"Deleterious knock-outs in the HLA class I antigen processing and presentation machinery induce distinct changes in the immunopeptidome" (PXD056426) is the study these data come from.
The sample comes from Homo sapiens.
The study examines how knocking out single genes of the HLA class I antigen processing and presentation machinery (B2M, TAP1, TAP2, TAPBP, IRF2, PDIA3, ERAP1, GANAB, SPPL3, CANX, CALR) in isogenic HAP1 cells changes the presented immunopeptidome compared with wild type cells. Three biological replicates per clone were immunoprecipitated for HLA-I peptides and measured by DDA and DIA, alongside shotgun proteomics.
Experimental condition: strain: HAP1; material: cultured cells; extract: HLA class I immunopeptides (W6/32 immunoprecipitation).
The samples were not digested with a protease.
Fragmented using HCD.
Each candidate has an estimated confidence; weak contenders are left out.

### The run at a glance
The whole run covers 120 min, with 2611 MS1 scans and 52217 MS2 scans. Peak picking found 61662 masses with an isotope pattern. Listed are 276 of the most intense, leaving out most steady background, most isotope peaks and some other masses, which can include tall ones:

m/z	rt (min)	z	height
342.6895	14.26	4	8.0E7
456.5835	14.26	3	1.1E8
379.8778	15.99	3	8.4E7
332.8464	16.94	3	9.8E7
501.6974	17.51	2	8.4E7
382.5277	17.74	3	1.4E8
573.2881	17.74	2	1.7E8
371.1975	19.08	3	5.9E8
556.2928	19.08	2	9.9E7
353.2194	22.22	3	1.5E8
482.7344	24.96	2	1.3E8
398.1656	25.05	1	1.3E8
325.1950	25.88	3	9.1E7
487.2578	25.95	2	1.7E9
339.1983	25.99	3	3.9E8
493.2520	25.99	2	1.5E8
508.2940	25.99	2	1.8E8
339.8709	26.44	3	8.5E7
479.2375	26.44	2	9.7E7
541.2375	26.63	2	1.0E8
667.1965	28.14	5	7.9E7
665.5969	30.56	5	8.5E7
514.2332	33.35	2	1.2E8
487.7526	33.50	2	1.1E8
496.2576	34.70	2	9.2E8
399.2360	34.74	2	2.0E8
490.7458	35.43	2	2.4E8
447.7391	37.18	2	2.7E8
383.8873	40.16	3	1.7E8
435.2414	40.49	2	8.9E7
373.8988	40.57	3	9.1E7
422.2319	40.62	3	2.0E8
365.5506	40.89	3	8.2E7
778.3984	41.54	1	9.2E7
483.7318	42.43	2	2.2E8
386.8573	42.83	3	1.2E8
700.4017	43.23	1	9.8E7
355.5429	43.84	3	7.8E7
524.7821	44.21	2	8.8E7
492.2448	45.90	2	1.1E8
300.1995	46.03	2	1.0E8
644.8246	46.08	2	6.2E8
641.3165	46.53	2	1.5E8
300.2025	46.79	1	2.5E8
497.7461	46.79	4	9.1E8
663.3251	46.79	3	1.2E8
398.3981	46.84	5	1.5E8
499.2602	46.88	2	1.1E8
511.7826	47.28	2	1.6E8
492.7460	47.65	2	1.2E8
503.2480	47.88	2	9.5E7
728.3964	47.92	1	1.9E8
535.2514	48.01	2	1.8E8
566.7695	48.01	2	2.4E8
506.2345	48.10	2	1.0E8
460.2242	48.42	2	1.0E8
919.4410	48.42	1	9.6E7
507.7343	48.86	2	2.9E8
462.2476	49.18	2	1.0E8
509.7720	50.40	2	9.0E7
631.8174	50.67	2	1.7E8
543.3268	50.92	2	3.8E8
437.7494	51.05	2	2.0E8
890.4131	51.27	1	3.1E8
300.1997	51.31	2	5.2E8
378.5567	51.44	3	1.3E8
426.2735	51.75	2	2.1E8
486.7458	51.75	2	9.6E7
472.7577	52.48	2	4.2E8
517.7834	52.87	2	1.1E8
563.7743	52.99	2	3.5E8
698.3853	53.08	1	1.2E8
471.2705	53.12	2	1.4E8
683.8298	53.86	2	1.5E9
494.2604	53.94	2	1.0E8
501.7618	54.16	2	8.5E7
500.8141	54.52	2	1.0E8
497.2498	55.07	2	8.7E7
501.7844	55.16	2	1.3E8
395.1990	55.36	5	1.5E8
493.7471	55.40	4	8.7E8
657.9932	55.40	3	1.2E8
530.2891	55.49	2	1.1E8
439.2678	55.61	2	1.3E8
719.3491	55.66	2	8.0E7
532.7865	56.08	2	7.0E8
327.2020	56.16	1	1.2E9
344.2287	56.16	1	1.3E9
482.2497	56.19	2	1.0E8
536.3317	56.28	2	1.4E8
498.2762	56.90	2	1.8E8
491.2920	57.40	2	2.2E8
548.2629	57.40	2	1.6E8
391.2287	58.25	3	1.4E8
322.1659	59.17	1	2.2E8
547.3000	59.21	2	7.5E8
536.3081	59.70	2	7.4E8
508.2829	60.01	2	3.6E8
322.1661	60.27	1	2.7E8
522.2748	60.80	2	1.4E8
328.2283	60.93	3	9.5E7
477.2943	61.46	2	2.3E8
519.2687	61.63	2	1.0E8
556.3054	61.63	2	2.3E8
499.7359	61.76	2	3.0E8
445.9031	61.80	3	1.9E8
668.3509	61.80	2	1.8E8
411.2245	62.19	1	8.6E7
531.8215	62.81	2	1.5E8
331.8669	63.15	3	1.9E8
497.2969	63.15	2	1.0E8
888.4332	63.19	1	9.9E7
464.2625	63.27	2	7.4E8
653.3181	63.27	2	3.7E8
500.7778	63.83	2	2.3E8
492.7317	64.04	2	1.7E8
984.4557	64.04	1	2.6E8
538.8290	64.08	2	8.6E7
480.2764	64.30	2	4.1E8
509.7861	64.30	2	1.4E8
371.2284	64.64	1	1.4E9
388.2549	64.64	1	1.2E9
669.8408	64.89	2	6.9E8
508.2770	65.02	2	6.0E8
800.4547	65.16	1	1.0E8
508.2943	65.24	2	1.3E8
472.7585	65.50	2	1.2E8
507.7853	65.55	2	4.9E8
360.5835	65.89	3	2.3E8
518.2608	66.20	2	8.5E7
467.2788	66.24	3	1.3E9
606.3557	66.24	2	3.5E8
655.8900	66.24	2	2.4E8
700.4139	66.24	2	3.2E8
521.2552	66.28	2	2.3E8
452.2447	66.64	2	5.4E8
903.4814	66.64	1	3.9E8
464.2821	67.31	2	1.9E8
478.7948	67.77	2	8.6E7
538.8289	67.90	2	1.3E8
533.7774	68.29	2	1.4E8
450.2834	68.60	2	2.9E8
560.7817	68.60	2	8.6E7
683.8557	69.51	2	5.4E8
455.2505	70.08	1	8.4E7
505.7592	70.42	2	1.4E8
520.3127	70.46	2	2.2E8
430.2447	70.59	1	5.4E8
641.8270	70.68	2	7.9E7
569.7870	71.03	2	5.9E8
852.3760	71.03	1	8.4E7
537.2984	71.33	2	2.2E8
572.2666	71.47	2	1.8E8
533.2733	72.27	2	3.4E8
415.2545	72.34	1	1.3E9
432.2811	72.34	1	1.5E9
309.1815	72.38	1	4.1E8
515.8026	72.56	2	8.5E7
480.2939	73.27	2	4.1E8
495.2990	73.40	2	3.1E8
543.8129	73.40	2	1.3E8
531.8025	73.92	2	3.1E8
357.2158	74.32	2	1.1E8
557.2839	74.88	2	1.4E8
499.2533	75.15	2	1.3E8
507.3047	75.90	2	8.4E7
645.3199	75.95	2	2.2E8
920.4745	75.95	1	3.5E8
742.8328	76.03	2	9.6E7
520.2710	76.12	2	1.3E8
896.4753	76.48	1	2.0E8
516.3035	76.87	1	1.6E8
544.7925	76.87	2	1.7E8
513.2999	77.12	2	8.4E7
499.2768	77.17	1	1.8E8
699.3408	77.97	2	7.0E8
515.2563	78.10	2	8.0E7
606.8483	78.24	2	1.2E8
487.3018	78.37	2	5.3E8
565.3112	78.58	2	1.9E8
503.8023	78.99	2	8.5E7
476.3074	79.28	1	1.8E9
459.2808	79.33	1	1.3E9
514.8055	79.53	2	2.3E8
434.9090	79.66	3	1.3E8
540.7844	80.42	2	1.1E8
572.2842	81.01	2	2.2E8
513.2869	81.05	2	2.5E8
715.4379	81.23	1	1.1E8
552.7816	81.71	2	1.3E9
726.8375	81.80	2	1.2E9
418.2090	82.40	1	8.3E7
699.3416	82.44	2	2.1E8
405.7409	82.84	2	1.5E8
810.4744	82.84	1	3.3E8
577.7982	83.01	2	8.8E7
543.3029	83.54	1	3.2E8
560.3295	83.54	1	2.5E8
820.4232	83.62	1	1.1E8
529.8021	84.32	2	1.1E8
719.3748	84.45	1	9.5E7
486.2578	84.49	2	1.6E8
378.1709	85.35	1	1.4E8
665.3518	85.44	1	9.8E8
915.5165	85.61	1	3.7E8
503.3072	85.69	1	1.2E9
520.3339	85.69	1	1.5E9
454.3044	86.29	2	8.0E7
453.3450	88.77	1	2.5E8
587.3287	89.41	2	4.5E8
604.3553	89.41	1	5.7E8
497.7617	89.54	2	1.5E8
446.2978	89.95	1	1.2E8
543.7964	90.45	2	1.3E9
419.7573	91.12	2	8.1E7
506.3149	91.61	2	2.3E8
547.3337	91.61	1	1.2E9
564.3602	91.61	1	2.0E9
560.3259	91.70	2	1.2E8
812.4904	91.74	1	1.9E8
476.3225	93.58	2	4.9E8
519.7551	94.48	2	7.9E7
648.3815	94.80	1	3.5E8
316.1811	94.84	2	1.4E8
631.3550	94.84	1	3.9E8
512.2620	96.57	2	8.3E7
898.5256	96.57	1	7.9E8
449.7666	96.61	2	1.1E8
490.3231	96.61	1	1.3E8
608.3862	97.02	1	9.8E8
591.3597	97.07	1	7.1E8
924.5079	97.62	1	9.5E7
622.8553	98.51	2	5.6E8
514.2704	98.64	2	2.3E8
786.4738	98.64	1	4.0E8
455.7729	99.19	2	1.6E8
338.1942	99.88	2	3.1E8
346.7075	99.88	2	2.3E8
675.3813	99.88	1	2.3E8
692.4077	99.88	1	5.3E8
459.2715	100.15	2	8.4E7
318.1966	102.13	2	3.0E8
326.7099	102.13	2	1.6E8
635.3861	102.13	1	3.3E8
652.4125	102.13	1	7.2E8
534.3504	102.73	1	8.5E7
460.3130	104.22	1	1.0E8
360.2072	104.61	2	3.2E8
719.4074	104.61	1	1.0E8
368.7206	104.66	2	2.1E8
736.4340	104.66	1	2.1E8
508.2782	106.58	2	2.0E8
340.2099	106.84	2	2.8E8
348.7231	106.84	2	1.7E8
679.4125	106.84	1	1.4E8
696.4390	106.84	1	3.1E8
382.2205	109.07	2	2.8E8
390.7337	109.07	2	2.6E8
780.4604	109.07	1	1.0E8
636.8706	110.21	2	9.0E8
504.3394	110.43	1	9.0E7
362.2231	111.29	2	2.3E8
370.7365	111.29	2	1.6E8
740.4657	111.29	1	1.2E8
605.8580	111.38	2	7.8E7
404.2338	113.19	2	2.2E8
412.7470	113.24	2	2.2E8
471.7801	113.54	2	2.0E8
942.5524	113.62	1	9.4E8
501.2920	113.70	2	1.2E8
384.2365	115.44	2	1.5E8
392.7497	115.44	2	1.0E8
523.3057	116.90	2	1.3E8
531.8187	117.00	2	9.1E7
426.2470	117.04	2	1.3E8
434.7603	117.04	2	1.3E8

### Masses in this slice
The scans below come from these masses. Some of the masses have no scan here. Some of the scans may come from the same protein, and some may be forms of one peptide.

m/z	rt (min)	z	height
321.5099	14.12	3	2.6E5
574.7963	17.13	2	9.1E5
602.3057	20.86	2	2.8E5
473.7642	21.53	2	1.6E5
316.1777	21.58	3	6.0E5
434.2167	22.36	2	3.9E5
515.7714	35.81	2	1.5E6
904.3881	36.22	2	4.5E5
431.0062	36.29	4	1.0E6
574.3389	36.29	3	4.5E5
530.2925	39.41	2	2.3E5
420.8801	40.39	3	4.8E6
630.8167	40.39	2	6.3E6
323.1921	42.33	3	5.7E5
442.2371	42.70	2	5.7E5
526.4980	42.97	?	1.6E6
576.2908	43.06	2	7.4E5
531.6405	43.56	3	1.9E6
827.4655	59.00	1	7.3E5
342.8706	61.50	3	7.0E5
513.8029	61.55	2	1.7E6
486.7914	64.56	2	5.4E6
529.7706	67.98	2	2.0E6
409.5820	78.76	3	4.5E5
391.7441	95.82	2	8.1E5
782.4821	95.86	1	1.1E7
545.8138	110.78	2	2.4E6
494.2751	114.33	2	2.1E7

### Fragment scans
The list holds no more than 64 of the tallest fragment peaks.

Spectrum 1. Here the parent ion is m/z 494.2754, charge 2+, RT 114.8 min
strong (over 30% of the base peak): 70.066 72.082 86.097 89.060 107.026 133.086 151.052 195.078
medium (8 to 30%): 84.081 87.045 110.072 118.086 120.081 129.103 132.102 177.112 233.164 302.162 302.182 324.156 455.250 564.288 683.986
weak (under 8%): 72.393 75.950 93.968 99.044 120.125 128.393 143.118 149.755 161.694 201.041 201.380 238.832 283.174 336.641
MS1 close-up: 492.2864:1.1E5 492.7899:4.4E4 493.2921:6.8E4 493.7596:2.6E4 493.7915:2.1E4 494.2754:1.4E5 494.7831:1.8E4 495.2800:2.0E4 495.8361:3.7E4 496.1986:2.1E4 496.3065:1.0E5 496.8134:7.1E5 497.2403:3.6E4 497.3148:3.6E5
Matched peaks: none made
Leading candidate: no peptide assigned

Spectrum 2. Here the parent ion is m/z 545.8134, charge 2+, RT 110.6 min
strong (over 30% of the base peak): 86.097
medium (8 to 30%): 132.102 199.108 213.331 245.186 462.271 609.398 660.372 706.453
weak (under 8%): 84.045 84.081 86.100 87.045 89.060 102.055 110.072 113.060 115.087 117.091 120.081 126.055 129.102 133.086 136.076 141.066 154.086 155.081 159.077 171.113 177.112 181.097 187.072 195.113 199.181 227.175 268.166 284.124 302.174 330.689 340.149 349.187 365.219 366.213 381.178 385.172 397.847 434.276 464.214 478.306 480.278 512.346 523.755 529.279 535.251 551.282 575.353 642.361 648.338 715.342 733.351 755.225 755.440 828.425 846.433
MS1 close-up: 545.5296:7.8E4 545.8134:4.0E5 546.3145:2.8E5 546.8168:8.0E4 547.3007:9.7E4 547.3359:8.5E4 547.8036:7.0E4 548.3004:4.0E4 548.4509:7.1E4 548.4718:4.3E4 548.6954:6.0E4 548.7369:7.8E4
Matched peaks:
L/I immonium	86.097
y1	132.102
y2	245.186
y7	706.453
y6	609.398
internal PPPGL	462.271
internal PT	199.108
b2	187.072
a2	159.077
internal GL	171.113
internal PPPGLL	575.353
b3	284.124
b9-H2O	828.425
internal PGL	268.166
internal PPPG	349.187
b9	846.433
internal PT-H2O	181.097
internal PP	195.113
internal PG	155.081
b4	385.172
internal PPGL	365.219
b8	733.351
E immonium	102.055
b8-H2O	715.342
E-H2O immonium	84.045
internal PPGLL	478.306
b5-H2O	464.214
y5	512.346
y2-H2O	227.175
Leading candidate: GEPTPPPGLLL [secure]

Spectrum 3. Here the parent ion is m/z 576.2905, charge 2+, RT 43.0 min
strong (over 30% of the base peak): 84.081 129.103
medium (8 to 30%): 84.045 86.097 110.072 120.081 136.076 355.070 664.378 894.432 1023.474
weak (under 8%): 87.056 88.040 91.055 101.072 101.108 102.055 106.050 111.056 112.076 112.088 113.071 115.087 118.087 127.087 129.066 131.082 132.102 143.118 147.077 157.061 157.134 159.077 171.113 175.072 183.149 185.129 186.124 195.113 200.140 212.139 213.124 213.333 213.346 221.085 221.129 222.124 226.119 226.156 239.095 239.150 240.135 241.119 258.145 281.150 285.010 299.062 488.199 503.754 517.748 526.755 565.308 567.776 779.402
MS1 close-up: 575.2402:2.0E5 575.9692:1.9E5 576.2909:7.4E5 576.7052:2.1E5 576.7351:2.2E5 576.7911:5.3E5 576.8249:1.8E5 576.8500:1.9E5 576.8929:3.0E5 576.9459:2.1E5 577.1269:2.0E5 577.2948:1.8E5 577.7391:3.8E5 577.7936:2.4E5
Matched peaks:
K-NH3 immonium	84.081
y5	664.378
y8	1023.474
Y immonium	136.076
y7	894.432
E-H2O immonium	84.045
prec-NH3 2+	567.776
b2-H2O	240.135
a1	101.108
E immonium	102.055
Q immonium	101.072
y6	779.402
R-NH3 immonium	112.088
y4	565.308
D immonium	88.040
b4	488.199
b2	258.145
b2-NH3	241.119
b8 2+	517.748
y2	281.150
y1	118.087
Leading candidate: KEDDVRQYV [secure]

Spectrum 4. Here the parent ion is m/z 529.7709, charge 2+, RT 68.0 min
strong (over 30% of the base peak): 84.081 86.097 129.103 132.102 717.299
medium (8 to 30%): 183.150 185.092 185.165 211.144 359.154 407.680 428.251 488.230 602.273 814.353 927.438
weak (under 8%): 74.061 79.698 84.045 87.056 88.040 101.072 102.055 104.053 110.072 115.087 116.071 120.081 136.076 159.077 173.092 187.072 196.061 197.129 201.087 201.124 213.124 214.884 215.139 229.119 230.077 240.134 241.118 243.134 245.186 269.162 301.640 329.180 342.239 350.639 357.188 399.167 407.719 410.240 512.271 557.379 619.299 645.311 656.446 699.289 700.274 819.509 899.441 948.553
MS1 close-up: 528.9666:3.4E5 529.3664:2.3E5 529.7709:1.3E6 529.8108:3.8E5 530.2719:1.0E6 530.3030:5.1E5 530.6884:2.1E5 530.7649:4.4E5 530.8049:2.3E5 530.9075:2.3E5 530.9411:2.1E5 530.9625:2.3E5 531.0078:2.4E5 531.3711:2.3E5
Matched peaks:
L/I immonium	86.097
b6	717.299
y1	132.102
b7 2+	407.680
internal PL-CO	183.150
b5	602.273
b6 2+	359.154
b7	814.353
b8	927.438
b4	488.230
internal PL	211.144
y3	342.239
y2	245.186
internal ND	230.077
D immonium	88.040
a8	899.441
E-H2O immonium	84.045
b6-H2O	699.289
internal EA	201.087
b3	357.188
E immonium	102.055
M immonium	104.053
b6-NH3	700.274
N immonium	87.056
b5 2+	301.640
internal EA-CO	173.092
b6-NH3 2+	350.639
b7-NH3 2+	399.167
Leading candidate: REAMNDPLL [secure]

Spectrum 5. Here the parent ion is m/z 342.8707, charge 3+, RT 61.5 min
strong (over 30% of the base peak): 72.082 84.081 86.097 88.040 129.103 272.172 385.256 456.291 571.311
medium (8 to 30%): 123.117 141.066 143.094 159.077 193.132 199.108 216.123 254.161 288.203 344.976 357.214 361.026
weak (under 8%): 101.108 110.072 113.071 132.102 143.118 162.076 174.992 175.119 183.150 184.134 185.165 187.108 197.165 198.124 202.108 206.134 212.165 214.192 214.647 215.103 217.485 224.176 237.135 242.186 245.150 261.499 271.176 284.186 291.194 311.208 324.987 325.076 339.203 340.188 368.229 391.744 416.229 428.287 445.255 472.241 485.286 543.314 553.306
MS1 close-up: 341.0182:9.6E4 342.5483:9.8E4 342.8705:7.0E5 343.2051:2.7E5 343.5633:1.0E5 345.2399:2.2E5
Matched peaks:
y3	385.256
K-NH3 immonium	84.081
D immonium	88.040
V immonium	72.082
L/I immonium	86.097
b5	571.311
y3 2+	193.132
b3	357.214
y2	288.203
internal PR	254.161
b3-H2O	339.203
y2-NH3	271.176
a1	101.108
y3-NH3	368.229
b2	242.186
b3-NH3	340.188
y1	132.102
internal DV-CO	187.108
a5	543.314
internal DV	215.103
b2-H2O	224.176
a2	214.192
Leading candidate: KLDVDAPRL [secure]

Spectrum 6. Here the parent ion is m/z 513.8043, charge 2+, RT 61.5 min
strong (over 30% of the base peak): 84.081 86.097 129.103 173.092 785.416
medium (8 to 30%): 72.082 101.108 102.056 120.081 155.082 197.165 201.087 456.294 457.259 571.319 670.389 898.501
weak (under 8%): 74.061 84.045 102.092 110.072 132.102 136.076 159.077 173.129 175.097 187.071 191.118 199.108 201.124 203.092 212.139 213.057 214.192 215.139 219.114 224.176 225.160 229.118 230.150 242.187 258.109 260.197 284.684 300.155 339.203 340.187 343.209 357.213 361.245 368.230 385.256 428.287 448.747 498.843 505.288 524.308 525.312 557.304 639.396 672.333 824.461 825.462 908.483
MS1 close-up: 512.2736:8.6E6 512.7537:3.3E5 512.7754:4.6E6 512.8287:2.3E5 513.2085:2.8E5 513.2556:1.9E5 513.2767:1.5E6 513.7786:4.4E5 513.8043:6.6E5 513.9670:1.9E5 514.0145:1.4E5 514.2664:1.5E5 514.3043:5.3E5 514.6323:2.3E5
Same neutral mass as scan 5, in a different charge state and at about the same time. Shared peaks include that scan's b2, b3, y1 and y3.
Matched peaks:
K-NH3 immonium	84.081
y7	785.416
L/I immonium	86.097
y4	456.294
y8	898.501
y6	670.389
V immonium	72.082
a1	101.108
y1	132.102
prec-NH3 2+	505.288
b2	242.187
b3	357.213
y3-NH3	368.230
y3	385.256
b2-NH3	225.160
b2-H2O	224.176
b3-NH3	340.187
a2	214.192
b3-H2O	339.203
Leading candidate: KLDVDAPRL [secure]

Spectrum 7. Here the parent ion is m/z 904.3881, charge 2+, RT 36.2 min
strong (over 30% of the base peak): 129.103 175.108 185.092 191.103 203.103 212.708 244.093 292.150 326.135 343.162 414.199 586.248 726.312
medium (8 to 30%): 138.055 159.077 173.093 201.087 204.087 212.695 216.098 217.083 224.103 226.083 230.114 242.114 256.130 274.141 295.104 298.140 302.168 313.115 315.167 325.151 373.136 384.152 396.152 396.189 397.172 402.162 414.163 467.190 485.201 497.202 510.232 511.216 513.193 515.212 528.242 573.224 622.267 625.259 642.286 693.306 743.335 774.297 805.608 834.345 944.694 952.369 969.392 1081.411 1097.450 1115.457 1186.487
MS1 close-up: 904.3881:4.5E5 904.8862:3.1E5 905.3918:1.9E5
Matched peaks:
y2	191.103
b3	343.162
b2	244.093
internal TT	203.103
b4	414.199
internal TT-H2O	185.092
b3-NH3	326.135
y3	292.150
b7-NH3	726.312
internal TT-CO	175.108
b9-NH3	969.392
y3-H2O	274.141
y8	693.306
b6-NH3	625.259
b3-H2O	325.151
internal EA	201.087
b4-NH3	397.172
y2-H2O	173.093
y7	622.267
b4-H2O	396.189
b5-NH3	511.216
b11	1186.487
b10-H2O	1097.450
internal GT	159.077
b5-H2O	510.232
b10	1115.457
b7	743.335
b2-H2O	226.083
internal NEE	373.136
b5	528.242
b6	642.286
a2	216.098
a3	315.167
Leading candidate: QDVANNTNEEAGDGTTTA [secure]

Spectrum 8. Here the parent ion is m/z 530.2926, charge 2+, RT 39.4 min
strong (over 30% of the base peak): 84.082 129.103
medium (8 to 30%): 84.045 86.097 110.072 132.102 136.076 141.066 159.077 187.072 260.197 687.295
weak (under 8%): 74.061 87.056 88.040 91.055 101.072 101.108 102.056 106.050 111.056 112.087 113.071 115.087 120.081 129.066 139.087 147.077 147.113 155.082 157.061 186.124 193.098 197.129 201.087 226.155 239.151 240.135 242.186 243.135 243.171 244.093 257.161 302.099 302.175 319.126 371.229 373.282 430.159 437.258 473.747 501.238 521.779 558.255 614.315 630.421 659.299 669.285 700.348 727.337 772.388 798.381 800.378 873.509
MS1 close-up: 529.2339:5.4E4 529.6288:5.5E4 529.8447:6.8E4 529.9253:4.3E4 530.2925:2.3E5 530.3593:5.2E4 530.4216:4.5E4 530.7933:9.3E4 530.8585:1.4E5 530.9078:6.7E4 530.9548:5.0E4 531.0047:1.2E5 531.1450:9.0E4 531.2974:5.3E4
Matched peaks:
K-NH3 immonium	84.082
L/I immonium	86.097
a2	159.077
b2	187.072
y2	260.197
y1	132.102
E-H2O immonium	84.045
b6	687.295
b7	800.378
E immonium	102.056
y6-NH3 2+	371.229
Q immonium	101.072
b3	302.099
y2-H2O	242.186
y2-NH3	243.171
b6-H2O	669.285
y7 2+	437.258
y7	873.509
D immonium	88.040
b4	430.159
y5	630.421
y3	373.282
K immonium	101.108
prec-NH3 2+	521.779
b5	558.255
a7	772.388
a6	659.299
Leading candidate: GEDQKEIKI [secure]

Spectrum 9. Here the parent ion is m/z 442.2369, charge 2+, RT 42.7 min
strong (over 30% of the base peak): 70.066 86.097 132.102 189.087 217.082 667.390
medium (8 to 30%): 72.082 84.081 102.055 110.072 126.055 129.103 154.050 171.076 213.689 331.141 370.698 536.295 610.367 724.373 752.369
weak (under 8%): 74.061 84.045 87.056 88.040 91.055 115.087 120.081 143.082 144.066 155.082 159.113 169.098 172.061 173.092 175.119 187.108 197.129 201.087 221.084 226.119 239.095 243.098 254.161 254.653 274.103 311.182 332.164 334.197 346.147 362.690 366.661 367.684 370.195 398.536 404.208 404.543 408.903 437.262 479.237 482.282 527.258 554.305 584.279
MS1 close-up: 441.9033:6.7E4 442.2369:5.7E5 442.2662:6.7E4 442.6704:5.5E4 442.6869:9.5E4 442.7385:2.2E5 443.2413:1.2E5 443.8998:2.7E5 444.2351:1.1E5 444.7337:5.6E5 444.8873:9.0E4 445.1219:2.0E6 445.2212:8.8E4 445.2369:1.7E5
Matched peaks:
a2	189.087
L/I immonium	86.097
y7	667.390
b2	217.082
y1	132.102
P immonium	70.066
E immonium	102.055
b8	752.369
y6	610.367
a8	724.373
E-H2O immonium	84.045
b3	274.103
y7 2+	334.197
b6	584.279
internal PR	254.161
internal PA	169.098
internal GP	155.082
internal GPR	311.182
b5	527.258
internal GPA	226.119
b7-H2O 2+	332.164
b8-H2O 2+	367.684
Leading candidate: SEGPRGPAL [secure]

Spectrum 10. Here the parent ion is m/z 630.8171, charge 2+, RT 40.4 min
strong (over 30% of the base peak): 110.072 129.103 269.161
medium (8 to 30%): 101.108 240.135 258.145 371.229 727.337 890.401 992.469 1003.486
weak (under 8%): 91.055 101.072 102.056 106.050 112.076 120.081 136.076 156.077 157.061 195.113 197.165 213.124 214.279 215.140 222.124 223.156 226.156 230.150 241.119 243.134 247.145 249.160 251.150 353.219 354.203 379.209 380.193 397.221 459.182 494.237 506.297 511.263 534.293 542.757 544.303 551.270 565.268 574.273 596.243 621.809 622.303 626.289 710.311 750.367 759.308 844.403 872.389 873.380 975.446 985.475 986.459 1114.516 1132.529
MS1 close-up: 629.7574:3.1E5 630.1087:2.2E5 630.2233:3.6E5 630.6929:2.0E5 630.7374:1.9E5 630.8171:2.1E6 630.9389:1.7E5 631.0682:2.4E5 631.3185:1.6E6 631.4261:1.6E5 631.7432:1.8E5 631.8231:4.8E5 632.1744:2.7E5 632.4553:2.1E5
Matched peaks:
H immonium	110.072
y2	269.161
b2-H2O	240.135
y8	1003.486
y6	727.337
y7	890.401
a1	101.108
b3	371.229
b2	258.145
b8	992.469
Y immonium	136.076
b2-NH3	241.119
y4	511.263
y9	1132.529
b3-H2O	353.219
prec-NH3 2+	622.303
y5	626.289
y2-H2O	251.150
y3-NH3	380.193
b4	534.293
b9 2+	565.268
y7-H2O	872.389
b6	750.367
y7-NH3	873.380
b3-NH3	354.203
y9-H2O	1114.516
b8-NH3	975.446
Q immonium	101.072
y8-NH3	986.459
y8-H2O	985.475
prec-H2O 2+	621.809
internal EL-CO	215.140
a2	230.150
y4-NH3	494.237
y3	397.221
internal TDNQ	459.182
y6-NH3	710.311
y3-H2O	379.209
a4	506.297
internal EL	243.134
E immonium	102.056
Leading candidate: KELYTDNQHL [secure]

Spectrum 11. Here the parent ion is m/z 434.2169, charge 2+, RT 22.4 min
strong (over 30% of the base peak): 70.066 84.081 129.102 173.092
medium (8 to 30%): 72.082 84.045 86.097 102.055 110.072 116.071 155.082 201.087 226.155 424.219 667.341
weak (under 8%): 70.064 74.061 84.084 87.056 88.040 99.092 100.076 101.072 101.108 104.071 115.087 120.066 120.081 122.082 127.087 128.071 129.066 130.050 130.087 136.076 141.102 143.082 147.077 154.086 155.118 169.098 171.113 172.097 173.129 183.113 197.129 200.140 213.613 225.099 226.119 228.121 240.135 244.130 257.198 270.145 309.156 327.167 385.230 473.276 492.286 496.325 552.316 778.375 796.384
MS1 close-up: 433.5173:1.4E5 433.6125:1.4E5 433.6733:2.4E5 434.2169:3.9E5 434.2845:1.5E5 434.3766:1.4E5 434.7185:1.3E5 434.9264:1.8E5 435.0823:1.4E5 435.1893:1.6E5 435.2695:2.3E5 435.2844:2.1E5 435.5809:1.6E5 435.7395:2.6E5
Matched peaks:
K-NH3 immonium	84.081
P immonium	70.066
y2	173.092
y5	424.219
b2	201.087
y1	116.071
E immonium	102.055
y7	667.341
y2-H2O	155.082
E-H2O immonium	84.045
y3	270.145
y4-H2O	309.156
y6	552.316
y4	327.167
y8	796.384
K immonium	101.108
y8-H2O	778.375
D immonium	88.040
Leading candidate: AEDKPGPGP [secure]

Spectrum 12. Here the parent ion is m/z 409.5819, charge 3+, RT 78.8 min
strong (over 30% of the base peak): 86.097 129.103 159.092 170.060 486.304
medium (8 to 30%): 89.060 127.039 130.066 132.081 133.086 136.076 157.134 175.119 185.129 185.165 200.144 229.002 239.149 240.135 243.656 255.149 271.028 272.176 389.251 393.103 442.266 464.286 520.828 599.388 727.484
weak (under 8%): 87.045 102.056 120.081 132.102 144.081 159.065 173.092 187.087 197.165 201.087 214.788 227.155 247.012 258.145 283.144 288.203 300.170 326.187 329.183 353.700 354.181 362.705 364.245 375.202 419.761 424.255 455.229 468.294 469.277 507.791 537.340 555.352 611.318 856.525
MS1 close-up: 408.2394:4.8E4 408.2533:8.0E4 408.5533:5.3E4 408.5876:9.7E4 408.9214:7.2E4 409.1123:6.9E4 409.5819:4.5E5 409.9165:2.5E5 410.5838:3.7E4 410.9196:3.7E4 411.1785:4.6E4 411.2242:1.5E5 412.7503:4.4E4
Matched peaks:
y4	486.304
L/I immonium	86.097
W immonium	159.092
y4 2+	243.656
a2	272.176
y5	599.388
internal EK-H2O	240.135
internal LA	185.129
y3	389.251
y1	175.119
internal LA-CO	157.134
internal LAEK	442.266
y9 2+	520.828
y6	727.484
y8 2+	464.286
internal AE-CO	173.092
internal AE	201.087
E immonium	102.056
internal AEK	329.183
y4-H2O	468.294
y7	856.525
b2	300.170
y2	288.203
internal EK	258.145
y4-NH3	469.277
y6 2+	364.245
b5-NH3	611.318
y7-H2O 2+	419.761
b6-NH3 2+	362.705
Leading candidate: WLAEKLPTLR [secure]

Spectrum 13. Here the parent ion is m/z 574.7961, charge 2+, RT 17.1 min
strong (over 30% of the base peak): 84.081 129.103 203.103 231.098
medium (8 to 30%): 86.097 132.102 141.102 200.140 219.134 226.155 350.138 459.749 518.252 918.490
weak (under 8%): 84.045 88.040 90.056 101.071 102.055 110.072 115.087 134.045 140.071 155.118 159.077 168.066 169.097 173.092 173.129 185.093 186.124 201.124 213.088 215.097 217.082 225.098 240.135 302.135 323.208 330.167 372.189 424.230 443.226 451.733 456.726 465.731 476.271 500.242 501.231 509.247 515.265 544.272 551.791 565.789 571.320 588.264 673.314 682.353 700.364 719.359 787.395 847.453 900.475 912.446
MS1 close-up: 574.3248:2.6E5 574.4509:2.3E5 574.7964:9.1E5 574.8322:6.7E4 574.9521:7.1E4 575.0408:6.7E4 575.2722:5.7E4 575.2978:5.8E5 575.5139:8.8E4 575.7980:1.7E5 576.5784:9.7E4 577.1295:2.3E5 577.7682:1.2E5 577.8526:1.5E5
Matched peaks:
K-NH3 immonium	84.081
b2	231.098
a2	203.103
y2	219.134
internal AK	200.140
y8 2+	459.749
y8	918.490
y1	132.102
L/I immonium	86.097
y6	719.359
b9 2+	509.247
b8 2+	465.731
E-H2O immonium	84.045
y7	847.453
E immonium	102.055
prec-H2O 2+	565.789
b8-H2O 2+	456.726
b3	302.135
y4	476.271
b6	673.314
internal NEKE	501.231
y9-H2O 2+	515.265
b8-H2O	912.446
internal ES	217.082
internal KNE	372.189
y2-H2O	201.124
b2-H2O	213.088
b5	544.272
y7 2+	424.230
y3-H2O	330.167
internal EAKN	443.226
b9-H2O 2+	500.242
y8-H2O	900.475
Leading candidate: TEAKNEKESL [secure]

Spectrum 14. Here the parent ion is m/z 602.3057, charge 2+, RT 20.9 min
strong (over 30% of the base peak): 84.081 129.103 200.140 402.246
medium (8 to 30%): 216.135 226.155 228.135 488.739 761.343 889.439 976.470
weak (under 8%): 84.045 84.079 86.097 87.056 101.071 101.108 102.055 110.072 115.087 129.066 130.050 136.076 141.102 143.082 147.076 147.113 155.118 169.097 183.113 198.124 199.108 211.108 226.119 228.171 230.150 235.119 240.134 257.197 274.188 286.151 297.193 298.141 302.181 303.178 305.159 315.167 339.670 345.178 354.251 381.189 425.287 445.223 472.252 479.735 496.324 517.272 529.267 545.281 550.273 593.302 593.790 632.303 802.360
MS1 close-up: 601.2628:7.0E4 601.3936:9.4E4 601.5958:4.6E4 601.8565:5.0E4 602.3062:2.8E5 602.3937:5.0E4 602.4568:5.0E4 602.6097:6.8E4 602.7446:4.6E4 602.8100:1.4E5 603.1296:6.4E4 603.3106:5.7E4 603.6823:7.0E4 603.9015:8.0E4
Matched peaks:
K-NH3 immonium	84.081
a2	200.140
y3	402.246
y8	976.470
b2	228.135
y6	761.343
y8 2+	488.739
internal SK	216.135
y7	889.439
L/I immonium	86.097
y5	632.303
prec-NH3 2+	593.790
y4	517.272
y7 2+	445.223
b3	315.167
y1	147.076
E-H2O immonium	84.045
b7	802.360
y9 2+	545.281
b2-NH3	211.108
Q immonium	101.071
y2	303.178
internal SK-H2O	198.124
prec-H2O 2+	593.302
E immonium	102.055
K immonium	101.108
a1	87.056
b3-NH3	298.141
y2-NH3	286.151
b9 2+	529.267
internal SKE	345.178
y1-NH3	130.050
y1-H2O	129.066
y8-H2O 2+	479.735
Leading candidate: NLSKEDDVRQ [secure]

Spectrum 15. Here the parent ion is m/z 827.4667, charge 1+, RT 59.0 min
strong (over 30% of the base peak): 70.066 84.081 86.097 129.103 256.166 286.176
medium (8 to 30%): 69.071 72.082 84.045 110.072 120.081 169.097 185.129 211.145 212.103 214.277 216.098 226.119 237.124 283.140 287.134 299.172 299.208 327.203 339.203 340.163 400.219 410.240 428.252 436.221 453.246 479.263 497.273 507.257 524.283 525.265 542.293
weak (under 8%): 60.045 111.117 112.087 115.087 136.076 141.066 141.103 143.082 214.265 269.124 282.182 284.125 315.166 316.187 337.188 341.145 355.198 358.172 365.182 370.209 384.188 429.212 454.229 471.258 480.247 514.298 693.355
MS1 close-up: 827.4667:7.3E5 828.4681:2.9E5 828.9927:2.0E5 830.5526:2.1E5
Matched peaks:
y3	286.176
L/I immonium	86.097
b3	256.166
P immonium	70.066
internal PA	169.097
b4	327.203
y4	400.219
b6-H2O	524.283
b2	185.129
internal NP	212.103
b5-H2O	410.240
V immonium	72.082
b6-NH3	525.265
internal ATN	287.134
b5	428.252
internal TN	216.098
internal NPA	283.140
a4	299.208
b6	542.293
internal ATN-H2O	269.124
internal ATNP	384.188
internal AATN	358.172
internal AA-CO	115.087
b8-NH3	693.355
internal AA	143.082
internal PA-CO	141.103
a6	514.298
Leading candidate: ALAATNPAV [secure]

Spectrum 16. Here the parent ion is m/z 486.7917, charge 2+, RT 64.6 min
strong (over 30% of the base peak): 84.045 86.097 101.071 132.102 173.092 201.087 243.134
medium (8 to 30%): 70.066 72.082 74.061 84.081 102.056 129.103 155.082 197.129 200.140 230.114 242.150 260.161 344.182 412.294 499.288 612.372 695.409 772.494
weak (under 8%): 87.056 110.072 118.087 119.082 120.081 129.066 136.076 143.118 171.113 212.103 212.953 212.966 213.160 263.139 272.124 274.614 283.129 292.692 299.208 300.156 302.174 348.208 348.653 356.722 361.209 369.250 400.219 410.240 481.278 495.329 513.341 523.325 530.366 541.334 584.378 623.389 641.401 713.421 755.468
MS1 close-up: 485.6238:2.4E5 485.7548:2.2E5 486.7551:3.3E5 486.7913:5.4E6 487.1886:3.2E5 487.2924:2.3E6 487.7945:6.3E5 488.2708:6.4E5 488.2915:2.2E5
Matched peaks:
a2	173.092
L/I immonium	86.097
b2	201.087
y1	132.102
Q immonium	101.071
E-H2O immonium	84.045
y2-NH3	243.134
V immonium	72.082
y2-H2O	242.150
K-NH3 immonium	84.081
E immonium	102.056
internal AK	200.140
internal TQ	230.114
b5	499.288
T immonium	74.061
b6	612.372
b7-H2O	695.409
y7	772.494
y2	260.161
y3-NH3	344.182
internal AKVL	412.294
b5-H2O	481.278
b7	713.421
b3	272.124
b7-H2O 2+	348.208
internal AKV	299.208
b4	400.219
y7-NH3	755.468
y3	361.209
internal VL	213.160
internal TQ-H2O	212.103
a6	584.378
Leading candidate: AEAKVLTQL [secure]

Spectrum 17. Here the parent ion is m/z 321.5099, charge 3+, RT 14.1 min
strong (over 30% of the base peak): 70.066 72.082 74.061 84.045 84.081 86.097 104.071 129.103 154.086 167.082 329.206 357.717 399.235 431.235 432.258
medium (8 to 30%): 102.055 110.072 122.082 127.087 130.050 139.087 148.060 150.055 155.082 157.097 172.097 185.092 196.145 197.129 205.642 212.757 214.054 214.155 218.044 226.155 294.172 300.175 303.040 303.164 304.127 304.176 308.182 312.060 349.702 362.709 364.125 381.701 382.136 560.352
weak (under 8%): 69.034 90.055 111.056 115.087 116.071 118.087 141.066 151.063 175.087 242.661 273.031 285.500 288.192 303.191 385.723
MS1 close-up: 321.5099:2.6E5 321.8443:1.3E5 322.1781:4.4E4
Matched peaks:
a1	74.061
y7 2+	357.717
y8-CH4SO 2+	399.235
P immonium	70.066
y8 2+	431.235
y4	432.258
V immonium	72.082
K-NH3 immonium	84.081
y6 2+	329.206
b2-CH4SO	185.092
y5	560.352
prec-CH4SO 3+	300.175
y1	118.087
Leading candidate: TM[+15.9949]GPKGRTV [secure]

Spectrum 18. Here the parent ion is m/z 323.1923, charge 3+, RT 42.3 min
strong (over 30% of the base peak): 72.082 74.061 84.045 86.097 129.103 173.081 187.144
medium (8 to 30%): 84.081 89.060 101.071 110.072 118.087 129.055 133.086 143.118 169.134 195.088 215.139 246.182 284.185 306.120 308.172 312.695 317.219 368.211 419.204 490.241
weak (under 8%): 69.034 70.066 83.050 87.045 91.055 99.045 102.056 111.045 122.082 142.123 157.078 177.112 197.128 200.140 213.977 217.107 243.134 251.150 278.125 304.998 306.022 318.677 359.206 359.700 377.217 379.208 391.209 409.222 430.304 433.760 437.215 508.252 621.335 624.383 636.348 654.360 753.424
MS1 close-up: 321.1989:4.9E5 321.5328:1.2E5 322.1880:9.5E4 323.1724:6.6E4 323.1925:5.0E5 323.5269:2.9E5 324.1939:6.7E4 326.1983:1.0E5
Matched peaks:
a2	187.144
L/I immonium	86.097
a1	74.061
V immonium	72.082
E-H2O immonium	84.045
b2	215.139
y1	118.087
H immonium	110.072
y7-H2O 2+	368.211
K-NH3 immonium	84.081
y2	246.182
y5 2+	284.185
y6 2+	312.695
internal GHL	308.172
y3	317.219
internal GH	195.088
internal LEGH	437.215
y7 2+	377.217
y4	430.304
y6	624.383
internal LE	243.134
internal AK	200.140
internal GHLA	379.208
E immonium	102.056
internal HL	251.150
y8 2+	433.760
b2-H2O	197.128
y7	753.424
Leading candidate: TLEGHLAKV [secure]

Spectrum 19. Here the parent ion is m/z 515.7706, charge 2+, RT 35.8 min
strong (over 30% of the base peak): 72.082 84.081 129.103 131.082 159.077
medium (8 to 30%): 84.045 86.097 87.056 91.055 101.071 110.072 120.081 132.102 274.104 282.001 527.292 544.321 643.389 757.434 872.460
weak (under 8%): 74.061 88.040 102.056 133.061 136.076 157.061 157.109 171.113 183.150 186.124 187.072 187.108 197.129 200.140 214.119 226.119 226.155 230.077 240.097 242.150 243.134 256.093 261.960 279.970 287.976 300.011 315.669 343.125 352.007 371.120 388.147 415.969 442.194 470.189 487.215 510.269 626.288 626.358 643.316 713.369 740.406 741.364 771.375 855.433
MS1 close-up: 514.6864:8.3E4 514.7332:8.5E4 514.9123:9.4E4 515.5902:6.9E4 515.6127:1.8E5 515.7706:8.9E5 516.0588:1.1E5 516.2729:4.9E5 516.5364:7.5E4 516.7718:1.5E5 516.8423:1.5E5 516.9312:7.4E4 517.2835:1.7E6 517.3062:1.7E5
Matched peaks:
a2	131.082
b2	159.077
V immonium	72.082
L/I immonium	86.097
y7	872.460
y4	544.321
y6	757.434
Q-NH3 immonium	84.045
b3	274.104
Q immonium	101.071
N immonium	87.056
y1	132.102
y5	643.389
y4-NH3	527.292
internal DN	230.077
y2-H2O	242.150
y2-NH3	243.134
y7-NH3	855.433
D immonium	88.040
internal NV	214.119
b6	643.316
internal AD	187.072
b4	388.147
b7	771.375
y6-NH3	740.406
y5-NH3	626.358
b6-NH3	626.288
internal NV-CO	186.124
b5-NH3	470.189
b4-NH3	371.120
b3-H2O	256.093
b5	487.215
Leading candidate: SADNVRQQL [secure]

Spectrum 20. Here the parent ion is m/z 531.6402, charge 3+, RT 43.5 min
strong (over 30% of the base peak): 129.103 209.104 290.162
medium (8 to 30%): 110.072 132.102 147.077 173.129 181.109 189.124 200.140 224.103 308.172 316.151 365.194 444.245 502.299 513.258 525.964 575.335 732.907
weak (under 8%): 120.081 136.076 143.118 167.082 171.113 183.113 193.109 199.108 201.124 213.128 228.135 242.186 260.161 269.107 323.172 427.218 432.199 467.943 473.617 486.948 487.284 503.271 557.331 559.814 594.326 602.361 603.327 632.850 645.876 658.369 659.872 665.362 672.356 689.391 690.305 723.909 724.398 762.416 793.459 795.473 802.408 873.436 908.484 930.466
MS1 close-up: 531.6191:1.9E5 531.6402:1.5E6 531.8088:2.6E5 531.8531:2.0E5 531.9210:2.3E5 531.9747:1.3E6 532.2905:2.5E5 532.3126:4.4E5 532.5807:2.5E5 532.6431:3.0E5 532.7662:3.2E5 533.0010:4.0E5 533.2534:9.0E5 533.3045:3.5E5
Matched peaks:
y13 2+	732.907
y2	147.077
prec-NH3 3+	525.964
internal SID	316.151
y5	502.299
b4	444.245
y10 2+	575.335
b4-NH3	427.218
b2-NH3	199.108
y12 2+	689.391
y6	665.362
y8	908.484
y11 2+	632.850
Y immonium	136.076
y3	260.161
y7	793.459
y13-NH3 2+	724.398
b11-H2O 2+	658.369
b5	557.331
Leading candidate: KSIDLKDKYKNIGA [secure]

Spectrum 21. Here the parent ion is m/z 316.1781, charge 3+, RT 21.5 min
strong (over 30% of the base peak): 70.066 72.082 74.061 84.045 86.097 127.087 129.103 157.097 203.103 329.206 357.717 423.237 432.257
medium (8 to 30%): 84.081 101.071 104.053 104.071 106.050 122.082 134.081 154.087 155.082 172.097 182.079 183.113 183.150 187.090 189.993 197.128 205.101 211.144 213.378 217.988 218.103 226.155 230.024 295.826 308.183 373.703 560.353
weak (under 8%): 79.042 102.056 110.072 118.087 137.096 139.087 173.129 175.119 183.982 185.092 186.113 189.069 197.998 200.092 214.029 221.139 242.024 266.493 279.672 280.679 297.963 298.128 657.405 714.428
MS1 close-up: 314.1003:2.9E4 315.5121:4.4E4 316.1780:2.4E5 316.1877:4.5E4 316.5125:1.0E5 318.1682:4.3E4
Relative to scan 17, the neutral mass is about 16.00 Da lighter. Recurring here: that scan's y1, y4, y5, y6 2+ and y7 2+. Shifted by that mass, divided by the ion's charge: that scan's y8 2+ to 423.237.
Matched peaks:
y7 2+	357.717
a1	74.061
P immonium	70.066
y8 2+	423.237
y4	432.257
y6 2+	329.206
internal GP-CO	127.087
V immonium	72.082
a2	205.101
M immonium	104.053
y5	560.353
K-NH3 immonium	84.081
internal GP	155.082
internal PK	226.155
y7	714.428
y5 2+	280.679
y1	118.087
y6	657.405
internal MG	189.069
Leading candidate: TMGPKGRTV [secure]

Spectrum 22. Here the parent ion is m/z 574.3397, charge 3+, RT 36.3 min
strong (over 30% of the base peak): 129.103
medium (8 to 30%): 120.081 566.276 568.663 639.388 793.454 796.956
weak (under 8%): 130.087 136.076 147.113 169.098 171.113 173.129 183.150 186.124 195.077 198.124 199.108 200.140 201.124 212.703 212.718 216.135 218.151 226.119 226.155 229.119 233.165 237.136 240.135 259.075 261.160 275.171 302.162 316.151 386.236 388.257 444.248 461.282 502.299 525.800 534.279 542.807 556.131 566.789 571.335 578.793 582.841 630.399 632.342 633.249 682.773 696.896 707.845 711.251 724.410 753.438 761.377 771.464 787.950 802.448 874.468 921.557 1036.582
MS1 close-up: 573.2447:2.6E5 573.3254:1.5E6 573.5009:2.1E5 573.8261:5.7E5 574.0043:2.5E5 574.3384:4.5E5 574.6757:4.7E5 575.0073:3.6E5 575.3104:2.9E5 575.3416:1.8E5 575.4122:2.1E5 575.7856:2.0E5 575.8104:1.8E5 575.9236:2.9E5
Relative to scan 20, the neutral mass is about 128.10 Da heavier. Recurring here: that scan's b4. Moved by the same mass: that scan's y2 to 275.171 (y3 here), y3 to 388.257 (y4 here), y5 to 630.399 (y6 here), y6 to 793.454 (y7 here), y7 to 921.557 (y8 here).
Matched peaks:
y1-H2O	129.103
y14 2+	796.956
prec-NH3 3+	568.663
y7	793.454
y11 2+	639.388
y13 2+	753.438
b14 2+	787.950
y1-NH3	130.087
y1	147.113
internal SID	316.151
y12 2+	696.896
y3	275.171
y6	630.399
Y immonium	136.076
y5	502.299
y9	1036.582
y10 2+	582.841
y2-NH3	201.124
y8 2+	461.282
b2-NH3	199.108
b4	444.248
y2-H2O	200.140
b2	216.135
y8	921.557
y2	218.151
y4	388.257
b2-H2O	198.124
Leading candidate: KSIDLKDKYKNIGAK [secure]

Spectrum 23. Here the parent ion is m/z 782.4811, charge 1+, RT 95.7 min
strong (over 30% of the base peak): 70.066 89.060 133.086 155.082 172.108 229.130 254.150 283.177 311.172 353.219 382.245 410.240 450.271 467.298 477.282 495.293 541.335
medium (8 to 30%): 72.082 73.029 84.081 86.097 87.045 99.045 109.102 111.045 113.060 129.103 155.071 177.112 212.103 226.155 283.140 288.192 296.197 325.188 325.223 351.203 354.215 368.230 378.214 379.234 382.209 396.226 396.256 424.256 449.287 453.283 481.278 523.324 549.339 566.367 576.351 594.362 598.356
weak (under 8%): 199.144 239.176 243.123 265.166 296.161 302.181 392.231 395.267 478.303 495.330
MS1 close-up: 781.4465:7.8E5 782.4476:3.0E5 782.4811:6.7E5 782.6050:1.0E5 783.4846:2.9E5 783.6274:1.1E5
Matched peaks:
internal GPGV	311.172
a6	467.298
b6	495.293
internal PGVVG	410.240
internal PGV	254.150
y6	541.335
internal PGVV	353.219
b6-H2O	477.282
P immonium	70.066
y7	598.356
b5	396.226
L/I immonium	86.097
V immonium	72.082
a7	566.367
internal GPG	212.103
b7	594.362
internal LGPG	325.188
b7-H2O	576.351
y3	288.192
b5-H2O	378.214
a5	368.230
Leading candidate: ALGPGVVGI [secure]

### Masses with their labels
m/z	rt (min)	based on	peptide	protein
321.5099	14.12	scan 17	TM[+15.9949]GPKGRTV	HSPD1
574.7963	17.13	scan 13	TEAKNEKESL	CHD6
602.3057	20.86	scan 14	NLSKEDDVRQ	RPS6
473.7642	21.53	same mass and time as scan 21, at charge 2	TMGPKGRTV	HSPD1
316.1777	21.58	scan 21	TMGPKGRTV	HSPD1
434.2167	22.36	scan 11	AEDKPGPGP	CHD6
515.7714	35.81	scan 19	SADNVRQQL	DHX15
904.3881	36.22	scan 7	QDVANNTNEEAGDGTTTA	HSPD1
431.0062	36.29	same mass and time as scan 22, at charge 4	KSIDLKDKYKNIGAK	HSPD1
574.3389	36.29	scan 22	KSIDLKDKYKNIGAK	HSPD1
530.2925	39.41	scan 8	GEDQKEIKI	DCTN4
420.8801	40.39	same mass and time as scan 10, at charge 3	KELYTDNQHL	CDK5RAP2
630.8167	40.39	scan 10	KELYTDNQHL	CDK5RAP2
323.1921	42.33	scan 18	TLEGHLAKV	KIFC1
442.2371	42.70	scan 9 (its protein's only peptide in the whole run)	SEGPRGPAL	ZDHHC8 (rests on one peptide)
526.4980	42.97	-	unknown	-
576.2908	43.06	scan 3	KEDDVRQYV	RPS6
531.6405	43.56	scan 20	KSIDLKDKYKNIGA	HSPD1
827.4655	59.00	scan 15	ALAATNPAV	CKAP5
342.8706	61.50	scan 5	KLDVDAPRL	SEC14L1
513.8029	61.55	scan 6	KLDVDAPRL	SEC14L1
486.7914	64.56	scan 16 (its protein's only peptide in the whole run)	AEAKVLTQL	SIX5 (rests on one peptide)
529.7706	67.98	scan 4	REAMNDPLL	DHX15
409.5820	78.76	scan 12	WLAEKLPTLR	CKAP5
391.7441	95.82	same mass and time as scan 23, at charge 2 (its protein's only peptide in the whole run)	ALGPGVVGI	APH1A (rests on one peptide)
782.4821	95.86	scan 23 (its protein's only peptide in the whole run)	ALGPGVVGI	APH1A (rests on one peptide)
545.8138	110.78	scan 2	GEPTPPPGLLL	KIFC1
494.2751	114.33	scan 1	unknown	-

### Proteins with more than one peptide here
- Scans 2 and 18: 2 peptides of Kinesin-like protein KIFC1 (KIFC1, Q9BW19). These scans cover residues 187-195 and 323-333 of its 673 residues.
- Scans 3 and 14: 2 peptides of Small ribosomal subunit protein eS6 (RPS6, P62753). These scans cover residues 146-157 of its 249 residues.
- Scans 4 and 19: 2 peptides of ATP-dependent RNA helicase DHX15 (DHX15, O43143). These scans cover residues 243-251 and 656-664 of its 795 residues.
- Scans 7, 17, 20, 21 and 22: 4 peptides of 60 kDa heat shock protein, mitochondrial (HSPD1, P10809). These scans cover residues 54-62, 82-96 and 99-116 of its 573 residues.
- Scans 11 and 13: 2 peptides of Chromodomain-helicase-DNA-binding protein 6 (CHD6, Q8TD26). These scans cover residues 1034-1043 and 2584-2592 of its 2715 residues.
- Scans 12 and 15: 2 peptides of Cytoskeleton-associated protein 5 (CKAP5, Q14008). These scans cover residues 763-771 and 1001-1010 of its 2032 residues.